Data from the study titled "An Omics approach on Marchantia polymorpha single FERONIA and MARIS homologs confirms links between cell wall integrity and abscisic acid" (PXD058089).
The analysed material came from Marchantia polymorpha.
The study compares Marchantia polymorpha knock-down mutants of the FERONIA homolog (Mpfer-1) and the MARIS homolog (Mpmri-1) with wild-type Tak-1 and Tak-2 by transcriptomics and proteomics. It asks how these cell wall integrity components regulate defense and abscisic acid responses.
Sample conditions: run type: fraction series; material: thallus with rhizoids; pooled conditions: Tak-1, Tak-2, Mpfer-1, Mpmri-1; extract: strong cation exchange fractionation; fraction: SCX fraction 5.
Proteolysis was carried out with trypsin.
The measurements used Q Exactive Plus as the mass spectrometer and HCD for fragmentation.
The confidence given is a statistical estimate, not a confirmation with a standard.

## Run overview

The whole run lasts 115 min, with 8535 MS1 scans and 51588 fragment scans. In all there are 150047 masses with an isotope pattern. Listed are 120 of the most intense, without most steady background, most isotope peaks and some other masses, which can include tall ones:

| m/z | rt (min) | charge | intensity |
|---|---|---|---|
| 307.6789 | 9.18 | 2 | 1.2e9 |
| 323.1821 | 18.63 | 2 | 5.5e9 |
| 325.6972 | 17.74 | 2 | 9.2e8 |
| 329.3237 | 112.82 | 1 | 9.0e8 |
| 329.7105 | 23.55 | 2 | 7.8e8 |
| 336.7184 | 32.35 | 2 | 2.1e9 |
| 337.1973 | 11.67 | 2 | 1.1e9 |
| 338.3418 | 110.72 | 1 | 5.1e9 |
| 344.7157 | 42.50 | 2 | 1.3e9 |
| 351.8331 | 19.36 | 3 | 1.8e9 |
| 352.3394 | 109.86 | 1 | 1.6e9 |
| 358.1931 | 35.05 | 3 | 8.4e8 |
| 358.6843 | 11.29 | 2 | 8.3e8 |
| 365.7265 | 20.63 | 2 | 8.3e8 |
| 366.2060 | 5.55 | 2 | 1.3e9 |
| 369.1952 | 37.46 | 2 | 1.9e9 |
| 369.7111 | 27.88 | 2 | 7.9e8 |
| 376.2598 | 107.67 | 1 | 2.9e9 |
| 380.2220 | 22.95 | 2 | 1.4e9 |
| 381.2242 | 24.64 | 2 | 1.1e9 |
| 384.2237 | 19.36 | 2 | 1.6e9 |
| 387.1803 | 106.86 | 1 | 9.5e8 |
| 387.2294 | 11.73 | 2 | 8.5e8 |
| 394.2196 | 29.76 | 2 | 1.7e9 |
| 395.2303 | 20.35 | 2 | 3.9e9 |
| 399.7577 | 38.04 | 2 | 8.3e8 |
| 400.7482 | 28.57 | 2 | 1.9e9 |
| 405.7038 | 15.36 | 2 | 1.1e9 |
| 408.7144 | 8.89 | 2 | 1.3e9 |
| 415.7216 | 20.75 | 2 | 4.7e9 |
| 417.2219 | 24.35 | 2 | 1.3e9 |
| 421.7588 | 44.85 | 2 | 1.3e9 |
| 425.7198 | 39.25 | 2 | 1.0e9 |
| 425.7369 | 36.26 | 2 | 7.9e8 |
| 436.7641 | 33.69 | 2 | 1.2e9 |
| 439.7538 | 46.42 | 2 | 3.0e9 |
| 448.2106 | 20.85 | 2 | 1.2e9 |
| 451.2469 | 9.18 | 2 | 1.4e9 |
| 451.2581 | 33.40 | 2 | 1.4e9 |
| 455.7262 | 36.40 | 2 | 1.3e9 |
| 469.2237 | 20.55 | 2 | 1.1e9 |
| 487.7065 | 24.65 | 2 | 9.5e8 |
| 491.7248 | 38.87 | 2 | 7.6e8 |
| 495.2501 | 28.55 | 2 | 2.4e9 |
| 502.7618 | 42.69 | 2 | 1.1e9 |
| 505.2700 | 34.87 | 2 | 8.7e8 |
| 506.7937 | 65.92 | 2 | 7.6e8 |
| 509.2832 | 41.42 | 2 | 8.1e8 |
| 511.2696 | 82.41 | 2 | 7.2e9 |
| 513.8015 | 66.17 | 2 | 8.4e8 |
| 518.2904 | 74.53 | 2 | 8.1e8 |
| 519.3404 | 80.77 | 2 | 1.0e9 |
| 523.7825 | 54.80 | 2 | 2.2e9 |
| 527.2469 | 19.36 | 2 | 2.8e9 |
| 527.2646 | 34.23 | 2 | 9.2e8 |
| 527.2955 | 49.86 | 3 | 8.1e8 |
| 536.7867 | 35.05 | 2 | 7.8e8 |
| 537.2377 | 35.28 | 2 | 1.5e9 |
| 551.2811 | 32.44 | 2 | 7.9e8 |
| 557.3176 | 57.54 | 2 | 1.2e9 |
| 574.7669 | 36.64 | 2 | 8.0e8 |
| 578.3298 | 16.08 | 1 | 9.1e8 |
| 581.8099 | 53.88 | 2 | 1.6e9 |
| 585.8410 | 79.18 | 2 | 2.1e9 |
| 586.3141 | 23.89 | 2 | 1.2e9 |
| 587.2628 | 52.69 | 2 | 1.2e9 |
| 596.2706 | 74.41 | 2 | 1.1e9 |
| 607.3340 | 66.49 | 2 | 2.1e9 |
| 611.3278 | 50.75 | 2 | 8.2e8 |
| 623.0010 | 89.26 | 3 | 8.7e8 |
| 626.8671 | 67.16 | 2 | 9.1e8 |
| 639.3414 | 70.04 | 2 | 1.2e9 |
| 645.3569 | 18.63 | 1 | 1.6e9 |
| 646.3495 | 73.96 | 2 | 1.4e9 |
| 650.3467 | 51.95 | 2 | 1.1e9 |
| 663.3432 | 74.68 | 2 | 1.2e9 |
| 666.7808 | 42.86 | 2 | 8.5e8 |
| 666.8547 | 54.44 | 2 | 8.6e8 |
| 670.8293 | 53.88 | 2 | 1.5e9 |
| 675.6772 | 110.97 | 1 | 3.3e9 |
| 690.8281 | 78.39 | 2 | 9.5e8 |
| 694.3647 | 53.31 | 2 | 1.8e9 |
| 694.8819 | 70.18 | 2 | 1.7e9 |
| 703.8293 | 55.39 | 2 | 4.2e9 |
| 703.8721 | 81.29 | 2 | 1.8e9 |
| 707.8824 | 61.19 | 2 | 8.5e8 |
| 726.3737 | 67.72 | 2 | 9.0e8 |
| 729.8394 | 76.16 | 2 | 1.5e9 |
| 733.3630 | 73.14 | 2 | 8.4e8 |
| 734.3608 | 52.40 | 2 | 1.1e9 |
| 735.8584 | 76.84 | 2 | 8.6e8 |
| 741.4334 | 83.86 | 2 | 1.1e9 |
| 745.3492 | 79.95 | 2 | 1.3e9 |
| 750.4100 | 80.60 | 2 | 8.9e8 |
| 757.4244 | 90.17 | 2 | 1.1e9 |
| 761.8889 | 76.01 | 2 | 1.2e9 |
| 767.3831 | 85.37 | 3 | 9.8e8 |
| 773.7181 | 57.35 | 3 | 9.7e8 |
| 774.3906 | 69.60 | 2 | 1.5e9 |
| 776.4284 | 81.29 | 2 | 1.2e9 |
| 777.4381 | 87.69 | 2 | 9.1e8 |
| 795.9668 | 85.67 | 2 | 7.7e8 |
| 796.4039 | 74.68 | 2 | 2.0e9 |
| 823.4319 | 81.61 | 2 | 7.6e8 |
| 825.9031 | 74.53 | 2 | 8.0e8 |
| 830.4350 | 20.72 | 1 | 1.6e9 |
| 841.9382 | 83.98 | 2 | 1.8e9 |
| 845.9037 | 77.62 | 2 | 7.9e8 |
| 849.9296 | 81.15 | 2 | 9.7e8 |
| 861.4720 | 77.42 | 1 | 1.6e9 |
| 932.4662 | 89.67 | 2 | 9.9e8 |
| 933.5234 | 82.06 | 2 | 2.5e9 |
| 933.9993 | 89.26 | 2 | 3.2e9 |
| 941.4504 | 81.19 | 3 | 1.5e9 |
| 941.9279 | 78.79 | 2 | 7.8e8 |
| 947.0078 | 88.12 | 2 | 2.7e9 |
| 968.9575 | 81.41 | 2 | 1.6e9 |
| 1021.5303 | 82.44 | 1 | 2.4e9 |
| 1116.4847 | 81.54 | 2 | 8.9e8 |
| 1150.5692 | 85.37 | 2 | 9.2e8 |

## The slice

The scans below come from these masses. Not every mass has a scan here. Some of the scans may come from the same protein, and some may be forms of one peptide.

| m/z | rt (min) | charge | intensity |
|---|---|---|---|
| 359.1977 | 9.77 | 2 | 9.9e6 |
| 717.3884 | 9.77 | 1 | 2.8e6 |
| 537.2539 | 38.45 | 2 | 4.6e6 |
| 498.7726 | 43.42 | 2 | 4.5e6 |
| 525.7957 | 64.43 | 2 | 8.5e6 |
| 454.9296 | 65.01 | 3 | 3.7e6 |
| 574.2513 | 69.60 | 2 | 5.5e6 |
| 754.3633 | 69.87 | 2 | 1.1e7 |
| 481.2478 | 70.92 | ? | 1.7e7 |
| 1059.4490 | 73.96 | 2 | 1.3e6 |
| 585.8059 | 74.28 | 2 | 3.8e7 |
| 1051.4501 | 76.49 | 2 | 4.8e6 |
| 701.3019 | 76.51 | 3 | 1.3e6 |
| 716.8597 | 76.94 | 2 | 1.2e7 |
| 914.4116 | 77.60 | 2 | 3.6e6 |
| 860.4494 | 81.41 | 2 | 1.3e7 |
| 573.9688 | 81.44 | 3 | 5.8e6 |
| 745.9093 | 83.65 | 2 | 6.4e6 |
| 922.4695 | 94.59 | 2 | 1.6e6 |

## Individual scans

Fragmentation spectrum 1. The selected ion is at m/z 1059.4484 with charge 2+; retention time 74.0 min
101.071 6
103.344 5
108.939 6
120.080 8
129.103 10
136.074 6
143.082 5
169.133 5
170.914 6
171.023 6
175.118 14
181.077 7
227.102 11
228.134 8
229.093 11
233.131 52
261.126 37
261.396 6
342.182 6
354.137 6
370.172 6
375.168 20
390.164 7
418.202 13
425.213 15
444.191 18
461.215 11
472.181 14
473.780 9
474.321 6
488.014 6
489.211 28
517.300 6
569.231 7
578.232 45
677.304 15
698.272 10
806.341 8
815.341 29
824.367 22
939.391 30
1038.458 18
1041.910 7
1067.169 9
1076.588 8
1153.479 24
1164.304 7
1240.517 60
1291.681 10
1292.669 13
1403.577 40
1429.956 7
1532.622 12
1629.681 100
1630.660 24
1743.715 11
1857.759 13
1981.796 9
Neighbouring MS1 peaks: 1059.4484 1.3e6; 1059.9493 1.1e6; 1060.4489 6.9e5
Peaks accounted for: 1629.681 [y13]; 1240.517 [y10]; 233.131 [a2]; 578.232 [y4]; 1403.577 [y11]; 261.126 [b2]; 939.391 [y7]; 815.341 [y13 2+]; 489.211 [b4]; 1153.479 [y9]; 824.367 [y6]; 375.168 [b3]; 1038.458 [y8]; 425.213 [b4-CH4SO]; 677.304 [y5]; 175.118 [y1]; 472.181 [b4-NH3]; 1857.759 [y15]; 418.202 [y3]; 1532.622 [y12]; 461.215 [a4]; 227.102 [int PE]; 1743.715 [y14]; 229.093 [int NN]; 698.272 [b6-NH3]; 120.080 [Imm-F]; 228.134 [int IN]; 806.341 [y13-H2O 2+]; 569.231 [b5-NH3]; 390.164 [int PEY]; 101.071 [Imm-Q]; 136.074 [Imm-Y]
Hits:
1. M[Oxidation]INNPEYSDVDFVC[Carbamidomethyl]QDR (0.99)
Protein: BTB domain-containing protein (AXG93_903s1160, A0A176W107)

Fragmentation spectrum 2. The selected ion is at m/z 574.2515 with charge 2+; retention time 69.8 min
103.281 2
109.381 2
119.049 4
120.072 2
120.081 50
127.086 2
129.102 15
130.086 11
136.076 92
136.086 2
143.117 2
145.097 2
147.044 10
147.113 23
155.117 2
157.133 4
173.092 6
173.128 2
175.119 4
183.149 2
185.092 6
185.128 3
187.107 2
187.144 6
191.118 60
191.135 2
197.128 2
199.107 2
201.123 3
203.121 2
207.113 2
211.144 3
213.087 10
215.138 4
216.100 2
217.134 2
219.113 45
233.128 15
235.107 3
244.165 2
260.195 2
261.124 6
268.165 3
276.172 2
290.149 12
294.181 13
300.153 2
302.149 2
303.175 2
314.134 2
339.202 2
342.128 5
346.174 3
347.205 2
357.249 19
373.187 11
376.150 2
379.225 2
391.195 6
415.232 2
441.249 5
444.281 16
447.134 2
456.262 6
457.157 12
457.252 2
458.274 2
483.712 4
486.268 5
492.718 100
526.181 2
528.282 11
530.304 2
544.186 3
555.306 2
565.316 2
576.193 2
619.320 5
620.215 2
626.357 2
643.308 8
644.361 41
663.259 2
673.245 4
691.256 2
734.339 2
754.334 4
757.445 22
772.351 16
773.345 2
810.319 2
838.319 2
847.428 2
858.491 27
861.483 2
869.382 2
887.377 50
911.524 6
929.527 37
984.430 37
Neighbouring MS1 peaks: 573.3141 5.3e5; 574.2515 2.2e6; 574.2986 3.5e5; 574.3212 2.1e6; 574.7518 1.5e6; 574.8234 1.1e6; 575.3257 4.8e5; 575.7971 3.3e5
Peaks accounted for: 492.718 [y8 2+]; 136.076 [Imm-Y]; 120.081 [Imm-F]; 887.377 [y7]; 984.430 [y8]; 147.113 [y1]; 772.351 [y6]; 233.128 [a2]; 129.102 [y1-H2O]; 294.181 [y2]; 457.157 [int PDED]; 130.086 [y1-NH3]; 528.282 [y4]; 213.087 [int PD]; 643.308 [y5]; 261.124 [b2]; 185.092 [int PD-CO]; 342.128 [int PDE]; 441.249 [y3]; 483.712 [y8-H2O 2+]; 754.334 [y6-H2O]; 235.107 [int SF]; 544.186 [int PDEDS]; 691.256 [int PDEDSF]; 207.113 [int SF-CO]; 376.150 [b3]; 447.134 [int DEDS]; 620.215 [b5]; 276.172 [y2-H2O]
Hits:
1. YPDEDSFFK (0.99)
Protein: Insulin degrading enzyme (MARPO_0021s0007, A0A2R6XDF0)
Looks chimeric with: AFATIAESPLK, charge 2, m/z 574.32; its peaks: 219.113 [b2]; 260.195 [y2]; 290.149 [b3]; 357.249 [y3]; 391.195 [b4]; 444.281 [y4]; 644.361 [y6]; 757.445 [y7]; 858.491 [y8]; 929.527 [y9]

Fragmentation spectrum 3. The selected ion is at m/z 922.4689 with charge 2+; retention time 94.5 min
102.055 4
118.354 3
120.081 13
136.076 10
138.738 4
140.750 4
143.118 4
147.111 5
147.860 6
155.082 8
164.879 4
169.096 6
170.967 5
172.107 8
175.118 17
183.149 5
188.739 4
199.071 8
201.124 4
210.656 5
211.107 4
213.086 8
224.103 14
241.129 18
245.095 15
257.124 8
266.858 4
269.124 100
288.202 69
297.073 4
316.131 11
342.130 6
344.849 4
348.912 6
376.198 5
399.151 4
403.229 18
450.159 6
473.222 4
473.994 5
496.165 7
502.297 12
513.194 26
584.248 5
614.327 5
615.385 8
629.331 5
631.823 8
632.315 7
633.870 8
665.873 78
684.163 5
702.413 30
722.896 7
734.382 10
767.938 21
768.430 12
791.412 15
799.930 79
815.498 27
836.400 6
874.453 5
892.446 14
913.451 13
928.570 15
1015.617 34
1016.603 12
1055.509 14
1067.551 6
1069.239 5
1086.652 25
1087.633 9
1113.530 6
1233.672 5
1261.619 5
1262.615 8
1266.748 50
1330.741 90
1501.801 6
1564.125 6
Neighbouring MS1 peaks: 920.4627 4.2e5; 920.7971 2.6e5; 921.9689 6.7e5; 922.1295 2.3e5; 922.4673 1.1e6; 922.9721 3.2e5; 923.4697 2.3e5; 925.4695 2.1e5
Peaks accounted for: 269.124 [int PGN]; 1330.741 [y12]; 799.930 [y15 2+]; 665.873 [y12 2+]; 288.202 [y2]; 1266.748 [y12-CH4SO]; 1015.617 [y9]; 702.413 [y6]; 815.498 [y7]; 513.194 [b5]; 1086.652 [y10]; 403.229 [y3]; 175.118 [y1]; 245.095 [int PM[Oxidation]]; 791.412 [y15-NH3 2+]; 913.451 [p-NH3 2+]; 502.297 [y4]; 316.131 [int PM[Oxidation]A]; 615.385 [y5]; 633.870 [y12-CH4SO 2+]; 155.082 [int PG]; 213.086 [int DP]; 722.896 [y13 2+]; 496.165 [b5-NH3]; 1501.801 [y14]; 342.130 [b3]; 629.331 [int PM[Oxidation]ASLL]; 584.248 [int PGNPM[Oxidation]A]; 399.151 [b4]; 102.055 [a1]; 201.124 [int SL]
Hits:
1. EDPGNPM[Oxidation]ASLLSLVDLR at M+1 (0.99)
Protein: BTB domain-containing protein (AXG93_903s1160, A0A176W107)

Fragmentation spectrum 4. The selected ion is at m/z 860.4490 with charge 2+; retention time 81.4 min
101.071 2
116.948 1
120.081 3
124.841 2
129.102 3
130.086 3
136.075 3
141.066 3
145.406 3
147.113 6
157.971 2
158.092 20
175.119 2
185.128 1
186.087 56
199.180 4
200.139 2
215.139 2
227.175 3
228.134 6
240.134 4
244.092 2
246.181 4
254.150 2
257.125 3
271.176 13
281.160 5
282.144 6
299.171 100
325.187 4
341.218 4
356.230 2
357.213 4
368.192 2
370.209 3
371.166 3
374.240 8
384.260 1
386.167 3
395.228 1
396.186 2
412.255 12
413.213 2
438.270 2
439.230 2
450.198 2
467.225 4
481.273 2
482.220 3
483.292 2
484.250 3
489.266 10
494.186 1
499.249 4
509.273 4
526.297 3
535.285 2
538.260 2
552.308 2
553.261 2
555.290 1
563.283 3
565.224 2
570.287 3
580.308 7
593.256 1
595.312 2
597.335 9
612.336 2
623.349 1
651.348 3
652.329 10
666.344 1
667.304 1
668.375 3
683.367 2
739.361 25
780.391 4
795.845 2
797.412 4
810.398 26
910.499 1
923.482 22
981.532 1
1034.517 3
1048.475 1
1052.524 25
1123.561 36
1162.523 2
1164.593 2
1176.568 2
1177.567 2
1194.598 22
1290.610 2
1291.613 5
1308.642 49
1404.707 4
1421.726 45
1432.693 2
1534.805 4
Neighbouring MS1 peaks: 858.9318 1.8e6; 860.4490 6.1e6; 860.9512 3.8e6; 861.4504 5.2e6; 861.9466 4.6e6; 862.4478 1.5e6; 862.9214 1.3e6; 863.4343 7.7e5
Peaks accounted for: 299.171 [b3]; 186.087 [b2]; 1308.642 [y12]; 1421.726 [y13]; 1123.561 [y10]; 810.398 [y7]; 1052.524 [y9]; 739.361 [y6]; 1194.598 [y11]; 923.482 [y8]; 158.092 [a2]; 271.176 [a3]; 412.255 [b4]; 652.329 [y5]; 489.266 [y4]; 597.335 [b6]; 374.240 [y3]; 580.308 [b6-NH3]; 282.144 [b3-NH3]; 147.113 [y1]; 228.134 [int IN]; 281.160 [b3-H2O]; 1291.613 [y12-NH3]; 199.180 [int II-CO]; 246.181 [y2]; 509.273 [b5-NH3]; 341.218 [int IIN]; 1404.707 [y13-NH3]; 1534.805 [y14]; 357.213 [y3-NH3]; 797.412 [b8]; 780.391 [b8-NH3]; 370.209 [int INAA]; 1034.517 [y9-H2O]; 130.086 [y1-NH3]; 136.075 [Imm-Y]; 386.167 [int NAAE]; 668.375 [b7]; 651.348 [b7-NH3]; 526.297 [b5]; 129.102 [y1-H2O]; 257.125 [int NAA]; 227.175 [int II]; 356.230 [y3-H2O]; 244.092 [int DQ]; 101.071 [Imm-Q]; 1177.567 [y11-NH3]; 200.139 [int IN-CO]; 185.128 [int AI]; 910.499 [b9]; 981.532 [b10]; 395.228 [b4-NH3]; 384.260 [a4]; 494.186 [int SYDQ]
Hits:
1. NAIINAAELASYDQVK (0.99)
Protein: Uncoupling protein (AXG93_154s1840, A0A176VIK5)

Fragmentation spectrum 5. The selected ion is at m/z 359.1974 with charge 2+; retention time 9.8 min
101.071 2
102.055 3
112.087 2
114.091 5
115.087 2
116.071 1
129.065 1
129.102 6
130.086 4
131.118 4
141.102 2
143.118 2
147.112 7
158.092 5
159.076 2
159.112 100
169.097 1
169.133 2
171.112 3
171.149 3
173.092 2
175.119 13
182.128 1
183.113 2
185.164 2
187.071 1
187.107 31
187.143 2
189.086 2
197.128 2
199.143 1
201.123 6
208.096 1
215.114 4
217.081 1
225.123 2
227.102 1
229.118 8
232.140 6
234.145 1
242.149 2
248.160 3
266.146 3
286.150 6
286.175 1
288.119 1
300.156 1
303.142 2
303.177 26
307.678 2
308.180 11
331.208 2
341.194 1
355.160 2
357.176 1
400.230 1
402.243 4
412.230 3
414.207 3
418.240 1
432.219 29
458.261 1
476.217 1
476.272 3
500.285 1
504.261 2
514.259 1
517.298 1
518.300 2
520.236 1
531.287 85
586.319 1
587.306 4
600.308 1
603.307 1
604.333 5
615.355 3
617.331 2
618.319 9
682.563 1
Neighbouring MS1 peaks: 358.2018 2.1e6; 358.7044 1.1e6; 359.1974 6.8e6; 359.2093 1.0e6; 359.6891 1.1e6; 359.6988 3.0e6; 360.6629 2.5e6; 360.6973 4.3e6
Peaks accounted for: 159.112 [a2]; 531.287 [y5]; 187.107 [b2]; 432.219 [y4]; 303.177 [y3]; 175.119 [y1]; 229.118 [int VE]; 286.150 [y3-NH3]; 232.140 [y2]; 201.123 [int VE-CO]; 158.092 [y1-NH3]; 215.114 [y2-NH3]; 266.146 [y5 2+]; 102.055 [Imm-E]; 171.149 [int VV-CO]; 414.207 [y4-H2O]; 112.087 [Imm-R-NH3]; 101.071 [int AG-CO]; 514.259 [y5-NH3]; 129.065 [int AG]; 199.143 [int VV]; 286.175 [b3]; 169.097 [b2-H2O]; 300.156 [int VEA]; 357.176 [int VEAG]
Hits:
1. SVVEAGR (0.98)
Protein: Insulin degrading enzyme (MARPO_0021s0007, A0A2R6XDF0)

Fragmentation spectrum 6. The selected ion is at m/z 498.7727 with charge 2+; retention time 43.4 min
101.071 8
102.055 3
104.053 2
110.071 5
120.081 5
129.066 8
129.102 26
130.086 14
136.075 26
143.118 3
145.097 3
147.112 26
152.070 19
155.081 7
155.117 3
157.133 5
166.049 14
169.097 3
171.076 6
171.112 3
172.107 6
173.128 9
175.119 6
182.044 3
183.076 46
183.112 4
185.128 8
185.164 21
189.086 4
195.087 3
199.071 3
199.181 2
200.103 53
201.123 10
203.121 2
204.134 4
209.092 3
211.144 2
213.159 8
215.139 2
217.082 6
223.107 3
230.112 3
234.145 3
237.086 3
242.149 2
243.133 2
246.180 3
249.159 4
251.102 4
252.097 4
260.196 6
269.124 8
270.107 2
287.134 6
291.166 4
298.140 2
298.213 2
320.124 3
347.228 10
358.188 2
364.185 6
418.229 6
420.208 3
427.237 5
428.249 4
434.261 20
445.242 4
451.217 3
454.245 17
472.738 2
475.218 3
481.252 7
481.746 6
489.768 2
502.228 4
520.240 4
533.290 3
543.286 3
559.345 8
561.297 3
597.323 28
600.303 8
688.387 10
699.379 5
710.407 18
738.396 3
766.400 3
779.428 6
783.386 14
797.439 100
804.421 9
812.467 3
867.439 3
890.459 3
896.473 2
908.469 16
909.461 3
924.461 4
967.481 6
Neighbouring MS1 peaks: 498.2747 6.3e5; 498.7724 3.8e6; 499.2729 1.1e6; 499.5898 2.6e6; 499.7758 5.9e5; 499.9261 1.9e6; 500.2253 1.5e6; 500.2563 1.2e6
Peaks accounted for: 797.439 [y7]; 200.103 [b2]; 183.076 [b2-NH3]; 597.323 [y5]; 147.112 [y1]; 129.102 [y1-H2O]; 136.075 [Imm-Y]; 434.261 [y4]; 710.407 [y6]; 454.245 [y8-H2O 2+]; 908.469 [y8-NH3]; 130.086 [y1-NH3]; 347.228 [y3]; 201.123 [int SL]; 173.128 [int SL-CO]; 101.071 [Imm-Q]; 269.124 [b3-H2O]; 172.107 [a2]; 260.196 [y2]; 779.428 [y7-H2O]; 364.185 [int SLY]; 287.134 [b3]; 183.112 [int SL-H2O]; 251.102 [int YS]; 451.217 [int SLYS]; 223.107 [int YS-CO]; 270.107 [b3-NH3]; 489.768 [p-H2O 2+]
Hits:
1. AQSLYSSLK (0.99)
Protein: Insulin degrading enzyme (MARPO_0021s0007, A0A2R6XDF0)
Looks chimeric with: VLSYIESGK, charge 2, m/z 498.27; its peaks: 204.134 [y2]; 213.159 [b2]; 291.166 [y3]; 420.208 [y4]; 533.290 [y5]; 783.386 [y7]; 896.473 [y8]

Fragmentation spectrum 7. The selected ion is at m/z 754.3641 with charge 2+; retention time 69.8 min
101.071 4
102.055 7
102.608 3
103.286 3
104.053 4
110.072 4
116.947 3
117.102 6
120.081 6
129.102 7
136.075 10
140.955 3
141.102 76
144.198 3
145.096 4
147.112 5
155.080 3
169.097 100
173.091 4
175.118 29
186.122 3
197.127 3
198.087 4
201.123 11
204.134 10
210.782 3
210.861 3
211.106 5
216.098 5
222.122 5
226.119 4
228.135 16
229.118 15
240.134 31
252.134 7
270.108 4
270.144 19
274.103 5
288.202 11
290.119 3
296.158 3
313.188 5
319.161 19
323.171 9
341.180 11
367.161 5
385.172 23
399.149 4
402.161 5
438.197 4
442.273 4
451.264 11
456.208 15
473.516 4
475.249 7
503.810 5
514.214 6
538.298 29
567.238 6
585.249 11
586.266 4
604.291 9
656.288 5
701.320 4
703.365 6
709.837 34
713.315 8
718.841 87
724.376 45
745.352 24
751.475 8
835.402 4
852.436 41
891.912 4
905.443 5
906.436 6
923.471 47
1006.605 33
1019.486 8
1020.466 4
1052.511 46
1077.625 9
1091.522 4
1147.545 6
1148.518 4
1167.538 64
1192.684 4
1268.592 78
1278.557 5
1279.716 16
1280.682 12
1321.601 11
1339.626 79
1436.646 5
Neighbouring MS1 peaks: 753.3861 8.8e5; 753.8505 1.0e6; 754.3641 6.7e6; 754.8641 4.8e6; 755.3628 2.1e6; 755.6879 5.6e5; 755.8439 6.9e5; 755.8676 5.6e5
Peaks accounted for: 169.097 [b2]; 718.841 [y12 2+]; 1339.626 [y11]; 1268.592 [y10]; 141.102 [a2]; 1167.538 [y9]; 923.471 [y7]; 1052.511 [y8]; 724.376 [y5]; 852.436 [y6]; 709.837 [y12-H2O 2+]; 240.134 [b3]; 538.298 [y4]; 175.118 [y1]; 745.352 [p-H2O 2+]; 385.172 [int PATD]; 270.144 [int PAT]; 456.208 [b5]; 585.249 [b6]; 451.264 [y3]; 341.180 [b4]; 1321.601 [y11-H2O]; 288.202 [y2]; 136.075 [Imm-Y]; 323.171 [b4-H2O]; 102.055 [Imm-E]; 252.134 [int PAT-H2O]; 514.214 [int PATDE]; 906.436 [y7-NH3]; 567.238 [b6-H2O]; 656.288 [b7]; 222.122 [b3-H2O]; 313.188 [a4]; 438.197 [b5-H2O]; 101.071 [Imm-Q]; 145.096 [int AT-CO]; 173.091 [int AT]; 835.402 [y6-NH3]; 155.080 [int AT-H2O]
Hits:
1. APATDEAQWSYLR (0.99)
Protein: BTB domain-containing protein (AXG93_903s1160, A0A176W107)

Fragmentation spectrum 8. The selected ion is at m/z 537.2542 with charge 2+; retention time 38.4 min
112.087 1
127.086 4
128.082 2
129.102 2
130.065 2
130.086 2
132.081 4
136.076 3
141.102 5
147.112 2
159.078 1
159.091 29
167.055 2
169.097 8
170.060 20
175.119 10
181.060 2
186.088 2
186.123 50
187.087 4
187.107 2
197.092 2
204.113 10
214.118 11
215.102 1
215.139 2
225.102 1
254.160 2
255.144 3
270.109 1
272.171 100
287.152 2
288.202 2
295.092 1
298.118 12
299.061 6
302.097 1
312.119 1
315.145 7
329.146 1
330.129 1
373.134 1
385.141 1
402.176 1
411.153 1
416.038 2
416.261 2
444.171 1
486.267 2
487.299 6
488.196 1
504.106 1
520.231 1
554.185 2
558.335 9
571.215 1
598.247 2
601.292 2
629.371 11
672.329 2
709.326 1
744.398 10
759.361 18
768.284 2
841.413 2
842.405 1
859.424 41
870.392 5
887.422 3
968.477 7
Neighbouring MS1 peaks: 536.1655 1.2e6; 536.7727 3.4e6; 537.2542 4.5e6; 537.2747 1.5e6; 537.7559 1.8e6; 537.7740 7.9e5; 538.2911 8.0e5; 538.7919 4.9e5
Peaks accounted for: 272.171 [y2]; 159.091 [Imm-W]; 759.361 [y7]; 298.118 [b2-NH3]; 175.119 [y1]; 315.145 [b2]; 870.392 [y8-NH3]; 255.144 [y2-NH3]; 887.422 [y8]; 672.329 [y6]; 486.267 [y4]; 187.107 [int DV-CO]; 287.152 [a2]; 254.160 [y2-H2O]; 601.292 [y5]; 402.176 [b3]; 159.078 [int SA]; 330.129 [int DVD]; 215.102 [int DV]; 571.215 [b5-NH3]; 112.087 [Imm-R-NH3]
Hits:
1. WQSADVDPR (0.99)
Protein: Insulin degrading enzyme (MARPO_0021s0007, A0A2R6XDF0)
Looks chimeric with: NVDDAAAQLR, charge 2, m/z 536.77; its peaks: 214.118 [b2]; 288.202 [y2]; 329.146 [b3]; 416.261 [y3]; 444.171 [b4]; 487.299 [y4]; 558.335 [y5]; 629.371 [y6]; 744.398 [y7]; 859.424 [y8]

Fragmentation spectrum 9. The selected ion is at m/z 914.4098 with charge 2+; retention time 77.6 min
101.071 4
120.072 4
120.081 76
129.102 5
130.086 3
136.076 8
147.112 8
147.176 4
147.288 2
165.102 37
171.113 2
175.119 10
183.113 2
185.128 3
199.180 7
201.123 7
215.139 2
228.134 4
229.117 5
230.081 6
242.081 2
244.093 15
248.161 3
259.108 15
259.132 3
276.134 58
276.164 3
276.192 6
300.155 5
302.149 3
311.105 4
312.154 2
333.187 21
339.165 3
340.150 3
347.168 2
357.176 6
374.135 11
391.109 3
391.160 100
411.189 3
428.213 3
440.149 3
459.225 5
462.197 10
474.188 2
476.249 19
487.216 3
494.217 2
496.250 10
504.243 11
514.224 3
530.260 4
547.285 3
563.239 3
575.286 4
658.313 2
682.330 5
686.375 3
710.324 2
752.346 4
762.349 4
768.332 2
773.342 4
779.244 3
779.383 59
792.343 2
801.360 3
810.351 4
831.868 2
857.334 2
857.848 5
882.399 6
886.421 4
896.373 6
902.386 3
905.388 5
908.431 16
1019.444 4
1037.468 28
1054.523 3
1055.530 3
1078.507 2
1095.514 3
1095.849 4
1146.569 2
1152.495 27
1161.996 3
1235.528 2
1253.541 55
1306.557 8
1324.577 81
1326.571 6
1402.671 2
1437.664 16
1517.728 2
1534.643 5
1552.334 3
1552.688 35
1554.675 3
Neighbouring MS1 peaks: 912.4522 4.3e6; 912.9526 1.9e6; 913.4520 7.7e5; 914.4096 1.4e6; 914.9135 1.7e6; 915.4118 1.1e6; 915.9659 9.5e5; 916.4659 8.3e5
Peaks accounted for: 391.160 [b3]; 1324.577 [y11]; 120.081 [Imm-F]; 779.383 [y6]; 276.134 [b2]; 1253.541 [y10]; 1037.468 [y8]; 1152.495 [y9]; 333.187 [y3]; 476.249 [a4]; 1437.664 [y12]; 908.431 [y7]; 244.093 [int QD]; 259.108 [b2-NH3]; 374.135 [b3-NH3]; 504.243 [b4]; 496.250 [y4]; 175.119 [y1]; 136.076 [Imm-Y]; 1306.557 [y11-H2O]; 201.123 [int DI-CO]; 357.176 [int QDI]; 1534.643 [b13-H2O]; 229.117 [int DI]; 300.155 [int DIA]; 682.330 [y5]; 762.349 [y6-NH3]; 101.071 [Imm-Q]; 773.342 [b7-H2O]; 575.286 [b5]; 487.216 [b4-NH3]; 276.164 [y2]; 428.213 [int QDIA]; 547.285 [a5]; 185.128 [int IA]; 902.386 [b8-H2O]; 658.313 [b6-H2O]; 710.324 [y12-H2O 2+]; 831.868 [y14-H2O 2+]; 768.332 [y13-NH3 2+]; 1235.528 [y10-H2O]
Hits:
1. FQDIATDEEPWYGTR (0.99)
Protein: Insulin degrading enzyme (MARPO_0021s0007, A0A2R6XDF0)

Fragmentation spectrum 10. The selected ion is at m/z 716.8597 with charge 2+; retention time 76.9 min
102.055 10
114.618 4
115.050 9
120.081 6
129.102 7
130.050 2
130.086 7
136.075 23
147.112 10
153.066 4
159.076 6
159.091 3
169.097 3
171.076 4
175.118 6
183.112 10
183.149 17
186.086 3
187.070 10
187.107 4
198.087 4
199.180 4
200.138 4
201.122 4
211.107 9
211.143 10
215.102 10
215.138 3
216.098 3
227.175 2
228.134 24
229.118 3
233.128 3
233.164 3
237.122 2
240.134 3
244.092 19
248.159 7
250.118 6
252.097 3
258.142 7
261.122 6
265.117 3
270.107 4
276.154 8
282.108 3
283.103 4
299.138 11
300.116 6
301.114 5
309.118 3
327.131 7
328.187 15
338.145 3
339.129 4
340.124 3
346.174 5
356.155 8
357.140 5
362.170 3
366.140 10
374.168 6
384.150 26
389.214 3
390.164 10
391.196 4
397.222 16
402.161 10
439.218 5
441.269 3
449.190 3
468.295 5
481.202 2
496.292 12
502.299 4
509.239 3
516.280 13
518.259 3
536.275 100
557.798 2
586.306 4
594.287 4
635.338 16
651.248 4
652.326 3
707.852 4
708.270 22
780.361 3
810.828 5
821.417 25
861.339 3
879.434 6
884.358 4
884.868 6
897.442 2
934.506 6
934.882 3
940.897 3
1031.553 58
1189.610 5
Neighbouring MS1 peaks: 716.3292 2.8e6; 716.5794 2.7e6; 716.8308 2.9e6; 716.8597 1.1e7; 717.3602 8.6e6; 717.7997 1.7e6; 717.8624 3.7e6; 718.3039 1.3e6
Peaks accounted for: 536.275 [y4]; 1031.553 [y8]; 384.150 [b5-H2O]; 821.417 [y6]; 136.075 [Imm-Y]; 244.092 [b3]; 183.149 [int PI-CO]; 635.338 [y5]; 397.222 [int PIW]; 516.280 [y8 2+]; 496.292 [int PIWV]; 211.143 [int PI]; 147.112 [y1]; 390.164 [int PYE]; 402.161 [b5]; 187.070 [int GE]; 102.055 [Imm-E]; 115.050 [b2]; 276.154 [y2]; 129.102 [y1-H2O]; 258.142 [y2-H2O]; 130.086 [y1-NH3]; 374.168 [a5]; 159.076 [int GT]; 879.434 [b9-H2O]; 261.122 [int PY]; 934.506 [y7]; 301.114 [b4]; 439.218 [y3]; 594.287 [b7-H2O]; 283.103 [b4-H2O]; 707.852 [p-H2O 2+]; 586.306 [y10-H2O 2+]; 216.098 [a3]; 233.128 [int PY-CO]; 159.091 [Imm-W]; 518.259 [y4-H2O]; 780.361 [b8-H2O]; 481.202 [b6-H2O]; 897.442 [b9]; 557.798 [y9-H2O 2+]
Hits:
1. GGEGTPIWVPYEK (0.99)
Protein: BTB domain-containing protein (AXG93_903s1160, A0A176W107)

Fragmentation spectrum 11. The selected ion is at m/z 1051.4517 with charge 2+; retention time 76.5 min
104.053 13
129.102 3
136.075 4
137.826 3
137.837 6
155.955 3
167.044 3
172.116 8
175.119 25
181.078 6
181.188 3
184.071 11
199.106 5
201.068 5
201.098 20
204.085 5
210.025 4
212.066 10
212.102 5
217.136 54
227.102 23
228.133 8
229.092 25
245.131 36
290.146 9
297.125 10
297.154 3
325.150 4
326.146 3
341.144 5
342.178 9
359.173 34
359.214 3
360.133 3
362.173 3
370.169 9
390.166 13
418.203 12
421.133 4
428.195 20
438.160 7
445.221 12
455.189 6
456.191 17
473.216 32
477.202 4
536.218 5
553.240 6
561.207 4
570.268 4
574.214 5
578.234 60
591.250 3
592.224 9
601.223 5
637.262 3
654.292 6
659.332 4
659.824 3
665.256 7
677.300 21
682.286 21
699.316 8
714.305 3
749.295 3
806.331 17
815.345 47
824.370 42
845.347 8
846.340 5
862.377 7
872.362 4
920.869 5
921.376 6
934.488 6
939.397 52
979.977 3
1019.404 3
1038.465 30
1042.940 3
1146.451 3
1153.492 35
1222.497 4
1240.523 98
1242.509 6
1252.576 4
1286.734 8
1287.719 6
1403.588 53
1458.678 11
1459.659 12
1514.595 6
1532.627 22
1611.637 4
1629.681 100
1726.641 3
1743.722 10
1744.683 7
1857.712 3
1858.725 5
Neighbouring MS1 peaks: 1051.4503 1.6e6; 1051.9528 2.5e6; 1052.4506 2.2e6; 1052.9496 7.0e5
Compared with scan 1, the neutral mass is about 15.99 Da lighter. Shared peaks include scan 1's y8, y9, y10, y11, y12, y13, y13 2+ and y14. Shifted by that mass: scan 1's b2 to 245.131, b3 to 359.173, b4 to 473.216.
Peaks accounted for: 1629.681 [y13]; 1240.523 [y10]; 578.234 [y4]; 217.136 [a2]; 1403.588 [y11]; 939.397 [y7]; 815.345 [y13 2+]; 824.370 [y6]; 245.131 [b2]; 1153.492 [y9]; 359.173 [b3]; 473.216 [b4]; 1038.465 [y8]; 229.092 [int NN]; 175.119 [y1]; 227.102 [int PE]; 1532.627 [y12]; 682.286 [b6-NH3]; 677.300 [y5]; 201.098 [int NN-CO]; 456.191 [b4-NH3]; 806.331 [y13-H2O 2+]; 104.053 [Imm-M]; 390.166 [int PEY]; 445.221 [a4]; 418.203 [y3]; 1743.722 [y14]; 592.224 [int PEYSD]; 290.146 [y2]; 342.178 [int INN]; 845.347 [b7-NH3]; 699.316 [b6]; 228.133 [int IN]; 862.377 [b7]; 553.240 [b5-NH3]; 921.376 [y15-NH3 2+ isotope]; 455.189 [int NNPE]; 341.144 [int NPE]; 212.102 [int NP]; 199.106 [int PE-CO]; 920.869 [y15-NH3 2+]; 136.075 [Imm-Y]; 570.268 [b5]; 872.362 [y14 2+]; 561.207 [y4-NH3]; 326.146 [int NNP]; 1042.940 [p-NH3 2+]; 362.173 [int VDF]
Hits:
1. MINNPEYSDVDFVC[Carbamidomethyl]QDR (0.99)
Protein: BTB domain-containing protein (AXG93_903s1160, A0A176W107)

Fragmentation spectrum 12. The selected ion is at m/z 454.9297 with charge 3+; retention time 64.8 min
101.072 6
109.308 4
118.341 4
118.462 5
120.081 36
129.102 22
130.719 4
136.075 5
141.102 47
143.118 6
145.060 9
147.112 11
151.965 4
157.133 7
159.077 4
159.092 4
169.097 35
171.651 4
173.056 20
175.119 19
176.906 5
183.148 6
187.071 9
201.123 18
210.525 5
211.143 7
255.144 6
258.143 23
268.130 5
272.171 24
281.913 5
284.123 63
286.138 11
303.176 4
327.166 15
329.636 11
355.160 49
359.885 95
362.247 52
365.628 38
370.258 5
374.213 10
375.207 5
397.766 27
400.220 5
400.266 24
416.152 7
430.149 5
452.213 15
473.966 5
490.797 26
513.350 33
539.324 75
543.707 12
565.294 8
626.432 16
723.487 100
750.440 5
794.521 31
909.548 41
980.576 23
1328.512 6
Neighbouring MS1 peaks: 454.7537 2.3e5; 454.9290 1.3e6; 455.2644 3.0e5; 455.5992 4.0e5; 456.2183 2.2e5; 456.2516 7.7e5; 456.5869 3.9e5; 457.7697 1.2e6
Peaks accounted for: 723.487 [y6]; 359.885 [y10 3+]; 539.324 [y10 2+]; 284.123 [int PAD]; 362.247 [y6 2+]; 355.160 [int PADA]; 141.102 [int PA-CO]; 909.548 [y8]; 169.097 [int PA]; 513.350 [y4]; 794.521 [y7]; 397.766 [y7 2+]; 490.797 [y9 2+]; 272.171 [y2]; 400.266 [y3]; 258.143 [a3]; 173.056 [b2]; 175.119 [y1]; 626.432 [y5]; 452.213 [int PADAP]; 286.138 [b3]; 145.060 [a2]; 187.071 [int AD]; 565.294 [int PADAPI]; 211.143 [int LP]; 183.148 [int LP-CO]; 255.144 [y2-NH3]; 268.130 [b3-H2O]; 159.077 [int AD-CO]
Hits:
1. DGLPADAPILKPR (0.99)
Protein: Insulin degrading enzyme (MARPO_0021s0007, A0A2R6XDF0)

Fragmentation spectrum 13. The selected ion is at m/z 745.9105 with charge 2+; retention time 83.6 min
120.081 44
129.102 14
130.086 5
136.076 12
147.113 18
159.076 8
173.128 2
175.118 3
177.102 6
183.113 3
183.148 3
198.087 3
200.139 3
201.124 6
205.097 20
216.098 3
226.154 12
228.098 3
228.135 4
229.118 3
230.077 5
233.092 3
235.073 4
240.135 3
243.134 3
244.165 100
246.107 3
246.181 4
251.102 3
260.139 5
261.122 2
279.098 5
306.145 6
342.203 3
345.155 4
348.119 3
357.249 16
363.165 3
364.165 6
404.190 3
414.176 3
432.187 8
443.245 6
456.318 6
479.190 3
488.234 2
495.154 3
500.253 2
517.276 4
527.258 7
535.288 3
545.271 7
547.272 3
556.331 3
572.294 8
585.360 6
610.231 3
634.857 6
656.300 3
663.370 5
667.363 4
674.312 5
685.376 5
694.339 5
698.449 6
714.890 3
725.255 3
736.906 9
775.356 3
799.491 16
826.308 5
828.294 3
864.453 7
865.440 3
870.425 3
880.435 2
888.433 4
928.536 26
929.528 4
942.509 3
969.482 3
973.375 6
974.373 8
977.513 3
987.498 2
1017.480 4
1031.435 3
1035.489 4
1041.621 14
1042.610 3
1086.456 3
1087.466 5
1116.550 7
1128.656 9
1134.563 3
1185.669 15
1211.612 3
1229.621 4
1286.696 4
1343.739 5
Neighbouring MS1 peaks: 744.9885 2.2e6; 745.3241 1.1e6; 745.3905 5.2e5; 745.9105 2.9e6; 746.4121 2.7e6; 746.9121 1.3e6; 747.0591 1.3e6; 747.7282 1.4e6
Peaks accounted for: 244.165 [y2]; 120.081 [Imm-F]; 928.536 [y8]; 205.097 [b2]; 147.113 [y1]; 799.491 [y7]; 357.249 [y3]; 1185.669 [y11]; 1041.621 [y9]; 129.102 [y1-H2O]; 226.154 [y2-H2O]; 1128.656 [y10]; 736.906 [p-H2O 2+]; 159.076 [int GT]; 432.187 [b5-H2O]; 545.271 [b6-H2O]; 1116.550 [b11-H2O]; 456.318 [y4]; 698.449 [y6]; 585.360 [y5]; 306.145 [b3]; 177.102 [a2]; 201.124 [int SL]; 634.857 [y12-H2O 2+]; 130.086 [y1-NH3]; 1343.739 [y13]; 663.370 [y13-H2O 2+]; 674.312 [b7-H2O]; 345.155 [b4-H2O]; 1017.480 [b10-H2O]; 1035.489 [b10]; 216.098 [int GTG]; 229.118 [int EV]; 228.098 [int TGS-H2O]; 198.087 [int GTG-H2O]; 342.203 [int LEV]; 1134.563 [b11]; 243.134 [int LE]; 775.356 [b8-H2O]; 363.165 [b4]; 246.107 [int TGS]; 183.113 [int SL-H2O]; 173.128 [int SL-CO]
Hits:
1. FGTGSLETLEVIPK (0.99)
Protein: Insulin degrading enzyme (MARPO_0021s0007, A0A2R6XDF0)

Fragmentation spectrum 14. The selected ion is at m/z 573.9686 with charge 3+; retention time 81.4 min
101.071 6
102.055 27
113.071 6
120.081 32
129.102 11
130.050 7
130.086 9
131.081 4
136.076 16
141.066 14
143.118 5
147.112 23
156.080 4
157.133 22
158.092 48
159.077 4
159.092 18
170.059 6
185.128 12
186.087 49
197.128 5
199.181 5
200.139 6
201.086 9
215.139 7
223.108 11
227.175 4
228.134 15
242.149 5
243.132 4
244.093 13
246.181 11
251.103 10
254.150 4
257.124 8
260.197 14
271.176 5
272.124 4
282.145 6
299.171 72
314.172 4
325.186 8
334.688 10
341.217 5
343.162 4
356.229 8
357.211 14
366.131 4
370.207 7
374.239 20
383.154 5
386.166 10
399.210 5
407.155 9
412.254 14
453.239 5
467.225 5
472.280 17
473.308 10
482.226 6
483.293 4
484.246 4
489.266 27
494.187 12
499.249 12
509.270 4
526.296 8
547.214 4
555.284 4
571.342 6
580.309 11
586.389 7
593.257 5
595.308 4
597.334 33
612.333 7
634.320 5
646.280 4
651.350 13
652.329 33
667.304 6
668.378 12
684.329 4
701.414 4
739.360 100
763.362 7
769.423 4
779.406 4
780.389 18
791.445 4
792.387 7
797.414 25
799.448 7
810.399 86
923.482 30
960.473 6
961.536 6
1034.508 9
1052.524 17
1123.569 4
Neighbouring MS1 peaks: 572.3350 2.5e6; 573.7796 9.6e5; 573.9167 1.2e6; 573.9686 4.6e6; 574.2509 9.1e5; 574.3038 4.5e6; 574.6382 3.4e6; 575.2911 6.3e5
The same neutral mass as scan 4, in a different charge state and at about the same time. Recurring here: that scan's y3, y4, y5, y6, y7, y8, y9 and y10.
Peaks accounted for: 739.360 [y6]; 810.399 [y7]; 299.171 [b3]; 186.087 [b2]; 158.092 [a2]; 597.334 [b6]; 652.329 [y5]; 923.482 [y8]; 102.055 [Imm-E]; 489.266 [y4]; 797.414 [b8]; 147.112 [y1]; 157.133 [int AI-CO]; 374.239 [y3]; 780.389 [b8-NH3]; 1052.524 [y9]; 136.076 [Imm-Y]; 228.134 [int IN]; 412.254 [b4]; 141.066 [int AS-H2O]; 357.211 [y3-NH3]; 651.350 [b7-NH3]; 244.093 [int DQ]; 185.128 [int AI]; 494.187 [int SYDQ]; 668.378 [b7]; 580.309 [b6-NH3]; 223.108 [int SY-CO]; 129.102 [y1-H2O]; 246.181 [y2]; 386.166 [int NAAE]; 251.103 [int SY]; 130.086 [y1-NH3]; 201.086 [int AE]; 1034.508 [y9-H2O]; 407.155 [int YDQ]; 257.124 [int NAA]; 526.296 [b5]; 356.229 [y3-H2O]; 215.139 [int EL-CO]; 792.387 [y7-H2O]; 370.207 [int INAA]; 200.139 [int IN-CO]; 101.071 [Imm-Q]; 282.145 [b3-NH3]; 341.217 [int IIN]; 199.181 [int II-CO]; 271.176 [a3]; 634.320 [y5-H2O]; 453.239 [y8-H2O 2+]; 343.162 [int DQV]; 227.175 [int II]; 272.124 [int AAE]; 159.077 [int AS]; 314.172 [int AEL]; 509.270 [b5-NH3]; 366.131 [int SYD]; 131.081 [int AS-CO]; 769.423 [a8]; 1123.569 [y10]; 779.406 [b8-H2O]; 243.132 [int EL]
Hits:
1. NAIINAAELASYDQVK (0.99)
Protein: Uncoupling protein (AXG93_154s1840, A0A176VIK5)

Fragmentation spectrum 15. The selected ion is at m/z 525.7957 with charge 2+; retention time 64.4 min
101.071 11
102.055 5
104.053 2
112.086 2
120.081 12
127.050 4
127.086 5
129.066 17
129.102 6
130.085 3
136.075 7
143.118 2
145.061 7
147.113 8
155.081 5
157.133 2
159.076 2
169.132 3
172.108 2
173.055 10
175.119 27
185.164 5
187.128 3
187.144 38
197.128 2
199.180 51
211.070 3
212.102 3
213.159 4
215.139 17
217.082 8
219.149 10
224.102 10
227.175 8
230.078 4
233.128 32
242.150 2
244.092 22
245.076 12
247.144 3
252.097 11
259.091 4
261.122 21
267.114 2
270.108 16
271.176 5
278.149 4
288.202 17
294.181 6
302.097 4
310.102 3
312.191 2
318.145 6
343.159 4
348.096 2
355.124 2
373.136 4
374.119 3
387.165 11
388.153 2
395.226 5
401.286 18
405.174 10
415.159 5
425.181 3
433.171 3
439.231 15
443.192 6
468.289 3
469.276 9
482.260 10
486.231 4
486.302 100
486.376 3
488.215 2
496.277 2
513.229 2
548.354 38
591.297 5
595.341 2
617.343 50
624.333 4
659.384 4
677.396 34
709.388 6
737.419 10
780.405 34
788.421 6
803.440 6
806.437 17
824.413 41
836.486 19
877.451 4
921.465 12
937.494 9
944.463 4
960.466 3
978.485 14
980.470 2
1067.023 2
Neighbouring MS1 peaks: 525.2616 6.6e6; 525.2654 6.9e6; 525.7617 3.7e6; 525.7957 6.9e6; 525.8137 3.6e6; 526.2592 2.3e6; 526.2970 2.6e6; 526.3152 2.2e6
Peaks accounted for: 199.180 [a2]; 824.413 [y7]; 120.081 [Imm-F]; 482.260 [y4]; 937.494 [y8]; 227.175 [b2]; 147.113 [y1]; 294.181 [y2]; 709.388 [y6]; 129.102 [y1-H2O]; 395.226 [y3]; 130.085 [y1-NH3]; 595.341 [y5]
Hits:
1. LIDNISTFK (0.99)
Protein: Insulin degrading enzyme (MARPO_0021s0007, A0A2R6XDF0)
Looks chimeric with: DGPYMPTLR, charge 2, m/z 525.26; its peaks: 173.055 [b2]; 175.119 [y1]; 270.108 [b3]; 288.202 [y2]; 433.171 [b4]; 486.302 [y4]; 617.343 [y5]; 780.405 [y6]

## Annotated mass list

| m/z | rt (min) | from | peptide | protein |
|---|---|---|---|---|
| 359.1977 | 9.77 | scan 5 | SVVEAGR | Insulin degrading enzyme (A0A2R6XDF0) |
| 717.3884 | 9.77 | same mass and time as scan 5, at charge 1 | SVVEAGR | Insulin degrading enzyme (A0A2R6XDF0) |
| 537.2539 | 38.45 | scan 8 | WQSADVDPR | Insulin degrading enzyme (A0A2R6XDF0) |
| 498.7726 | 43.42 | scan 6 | AQSLYSSLK | Insulin degrading enzyme (A0A2R6XDF0) |
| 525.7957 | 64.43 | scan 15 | LIDNISTFK | Insulin degrading enzyme (A0A2R6XDF0) |
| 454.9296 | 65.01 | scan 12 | DGLPADAPILKPR | Insulin degrading enzyme (A0A2R6XDF0) |
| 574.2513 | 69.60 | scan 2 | YPDEDSFFK | Insulin degrading enzyme (A0A2R6XDF0) |
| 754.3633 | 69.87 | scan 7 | APATDEAQWSYLR | BTB domain-containing protein (A0A176W107) |
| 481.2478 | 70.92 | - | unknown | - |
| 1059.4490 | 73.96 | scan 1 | M[Oxidation]INNPEYSDVDFVC[Carbamidomethyl]QDR | BTB domain-containing protein (A0A176W107) |
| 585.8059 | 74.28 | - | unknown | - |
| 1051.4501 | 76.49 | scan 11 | MINNPEYSDVDFVC[Carbamidomethyl]QDR | BTB domain-containing protein (A0A176W107) |
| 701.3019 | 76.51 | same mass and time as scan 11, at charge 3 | MINNPEYSDVDFVC[Carbamidomethyl]QDR | BTB domain-containing protein (A0A176W107) |
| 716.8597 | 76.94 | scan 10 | GGEGTPIWVPYEK | BTB domain-containing protein (A0A176W107) |
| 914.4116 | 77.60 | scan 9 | FQDIATDEEPWYGTR | Insulin degrading enzyme (A0A2R6XDF0) |
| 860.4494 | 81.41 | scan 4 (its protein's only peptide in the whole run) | NAIINAAELASYDQVK | Uncoupling protein (A0A176VIK5) (rests on one peptide) |
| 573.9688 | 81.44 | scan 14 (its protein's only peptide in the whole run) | NAIINAAELASYDQVK | Uncoupling protein (A0A176VIK5) (rests on one peptide) |
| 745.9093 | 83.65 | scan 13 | FGTGSLETLEVIPK | Insulin degrading enzyme (A0A2R6XDF0) |
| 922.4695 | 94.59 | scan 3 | EDPGNPM[Oxidation]ASLLSLVDLR at M+1 | BTB domain-containing protein (A0A176W107) |

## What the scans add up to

- Scans 1, 3, 7, 10 and 11: 4 peptides of BTB domain-containing protein (AXG93_903s1160, A0A176W107). These scans cover residues 26-42, 250-262, 269-285 and 427-439 of its 523 residues.
- Scans 2, 5, 6, 8, 9, 12, 13 and 15: 8 peptides of Insulin degrading enzyme (MARPO_0021s0007, A0A2R6XDF0). These scans cover residues 19-31, 94-102, 191-204, 458-472, 486-494, 947-953, 987-995 and 997-1005 of its 1013 residues.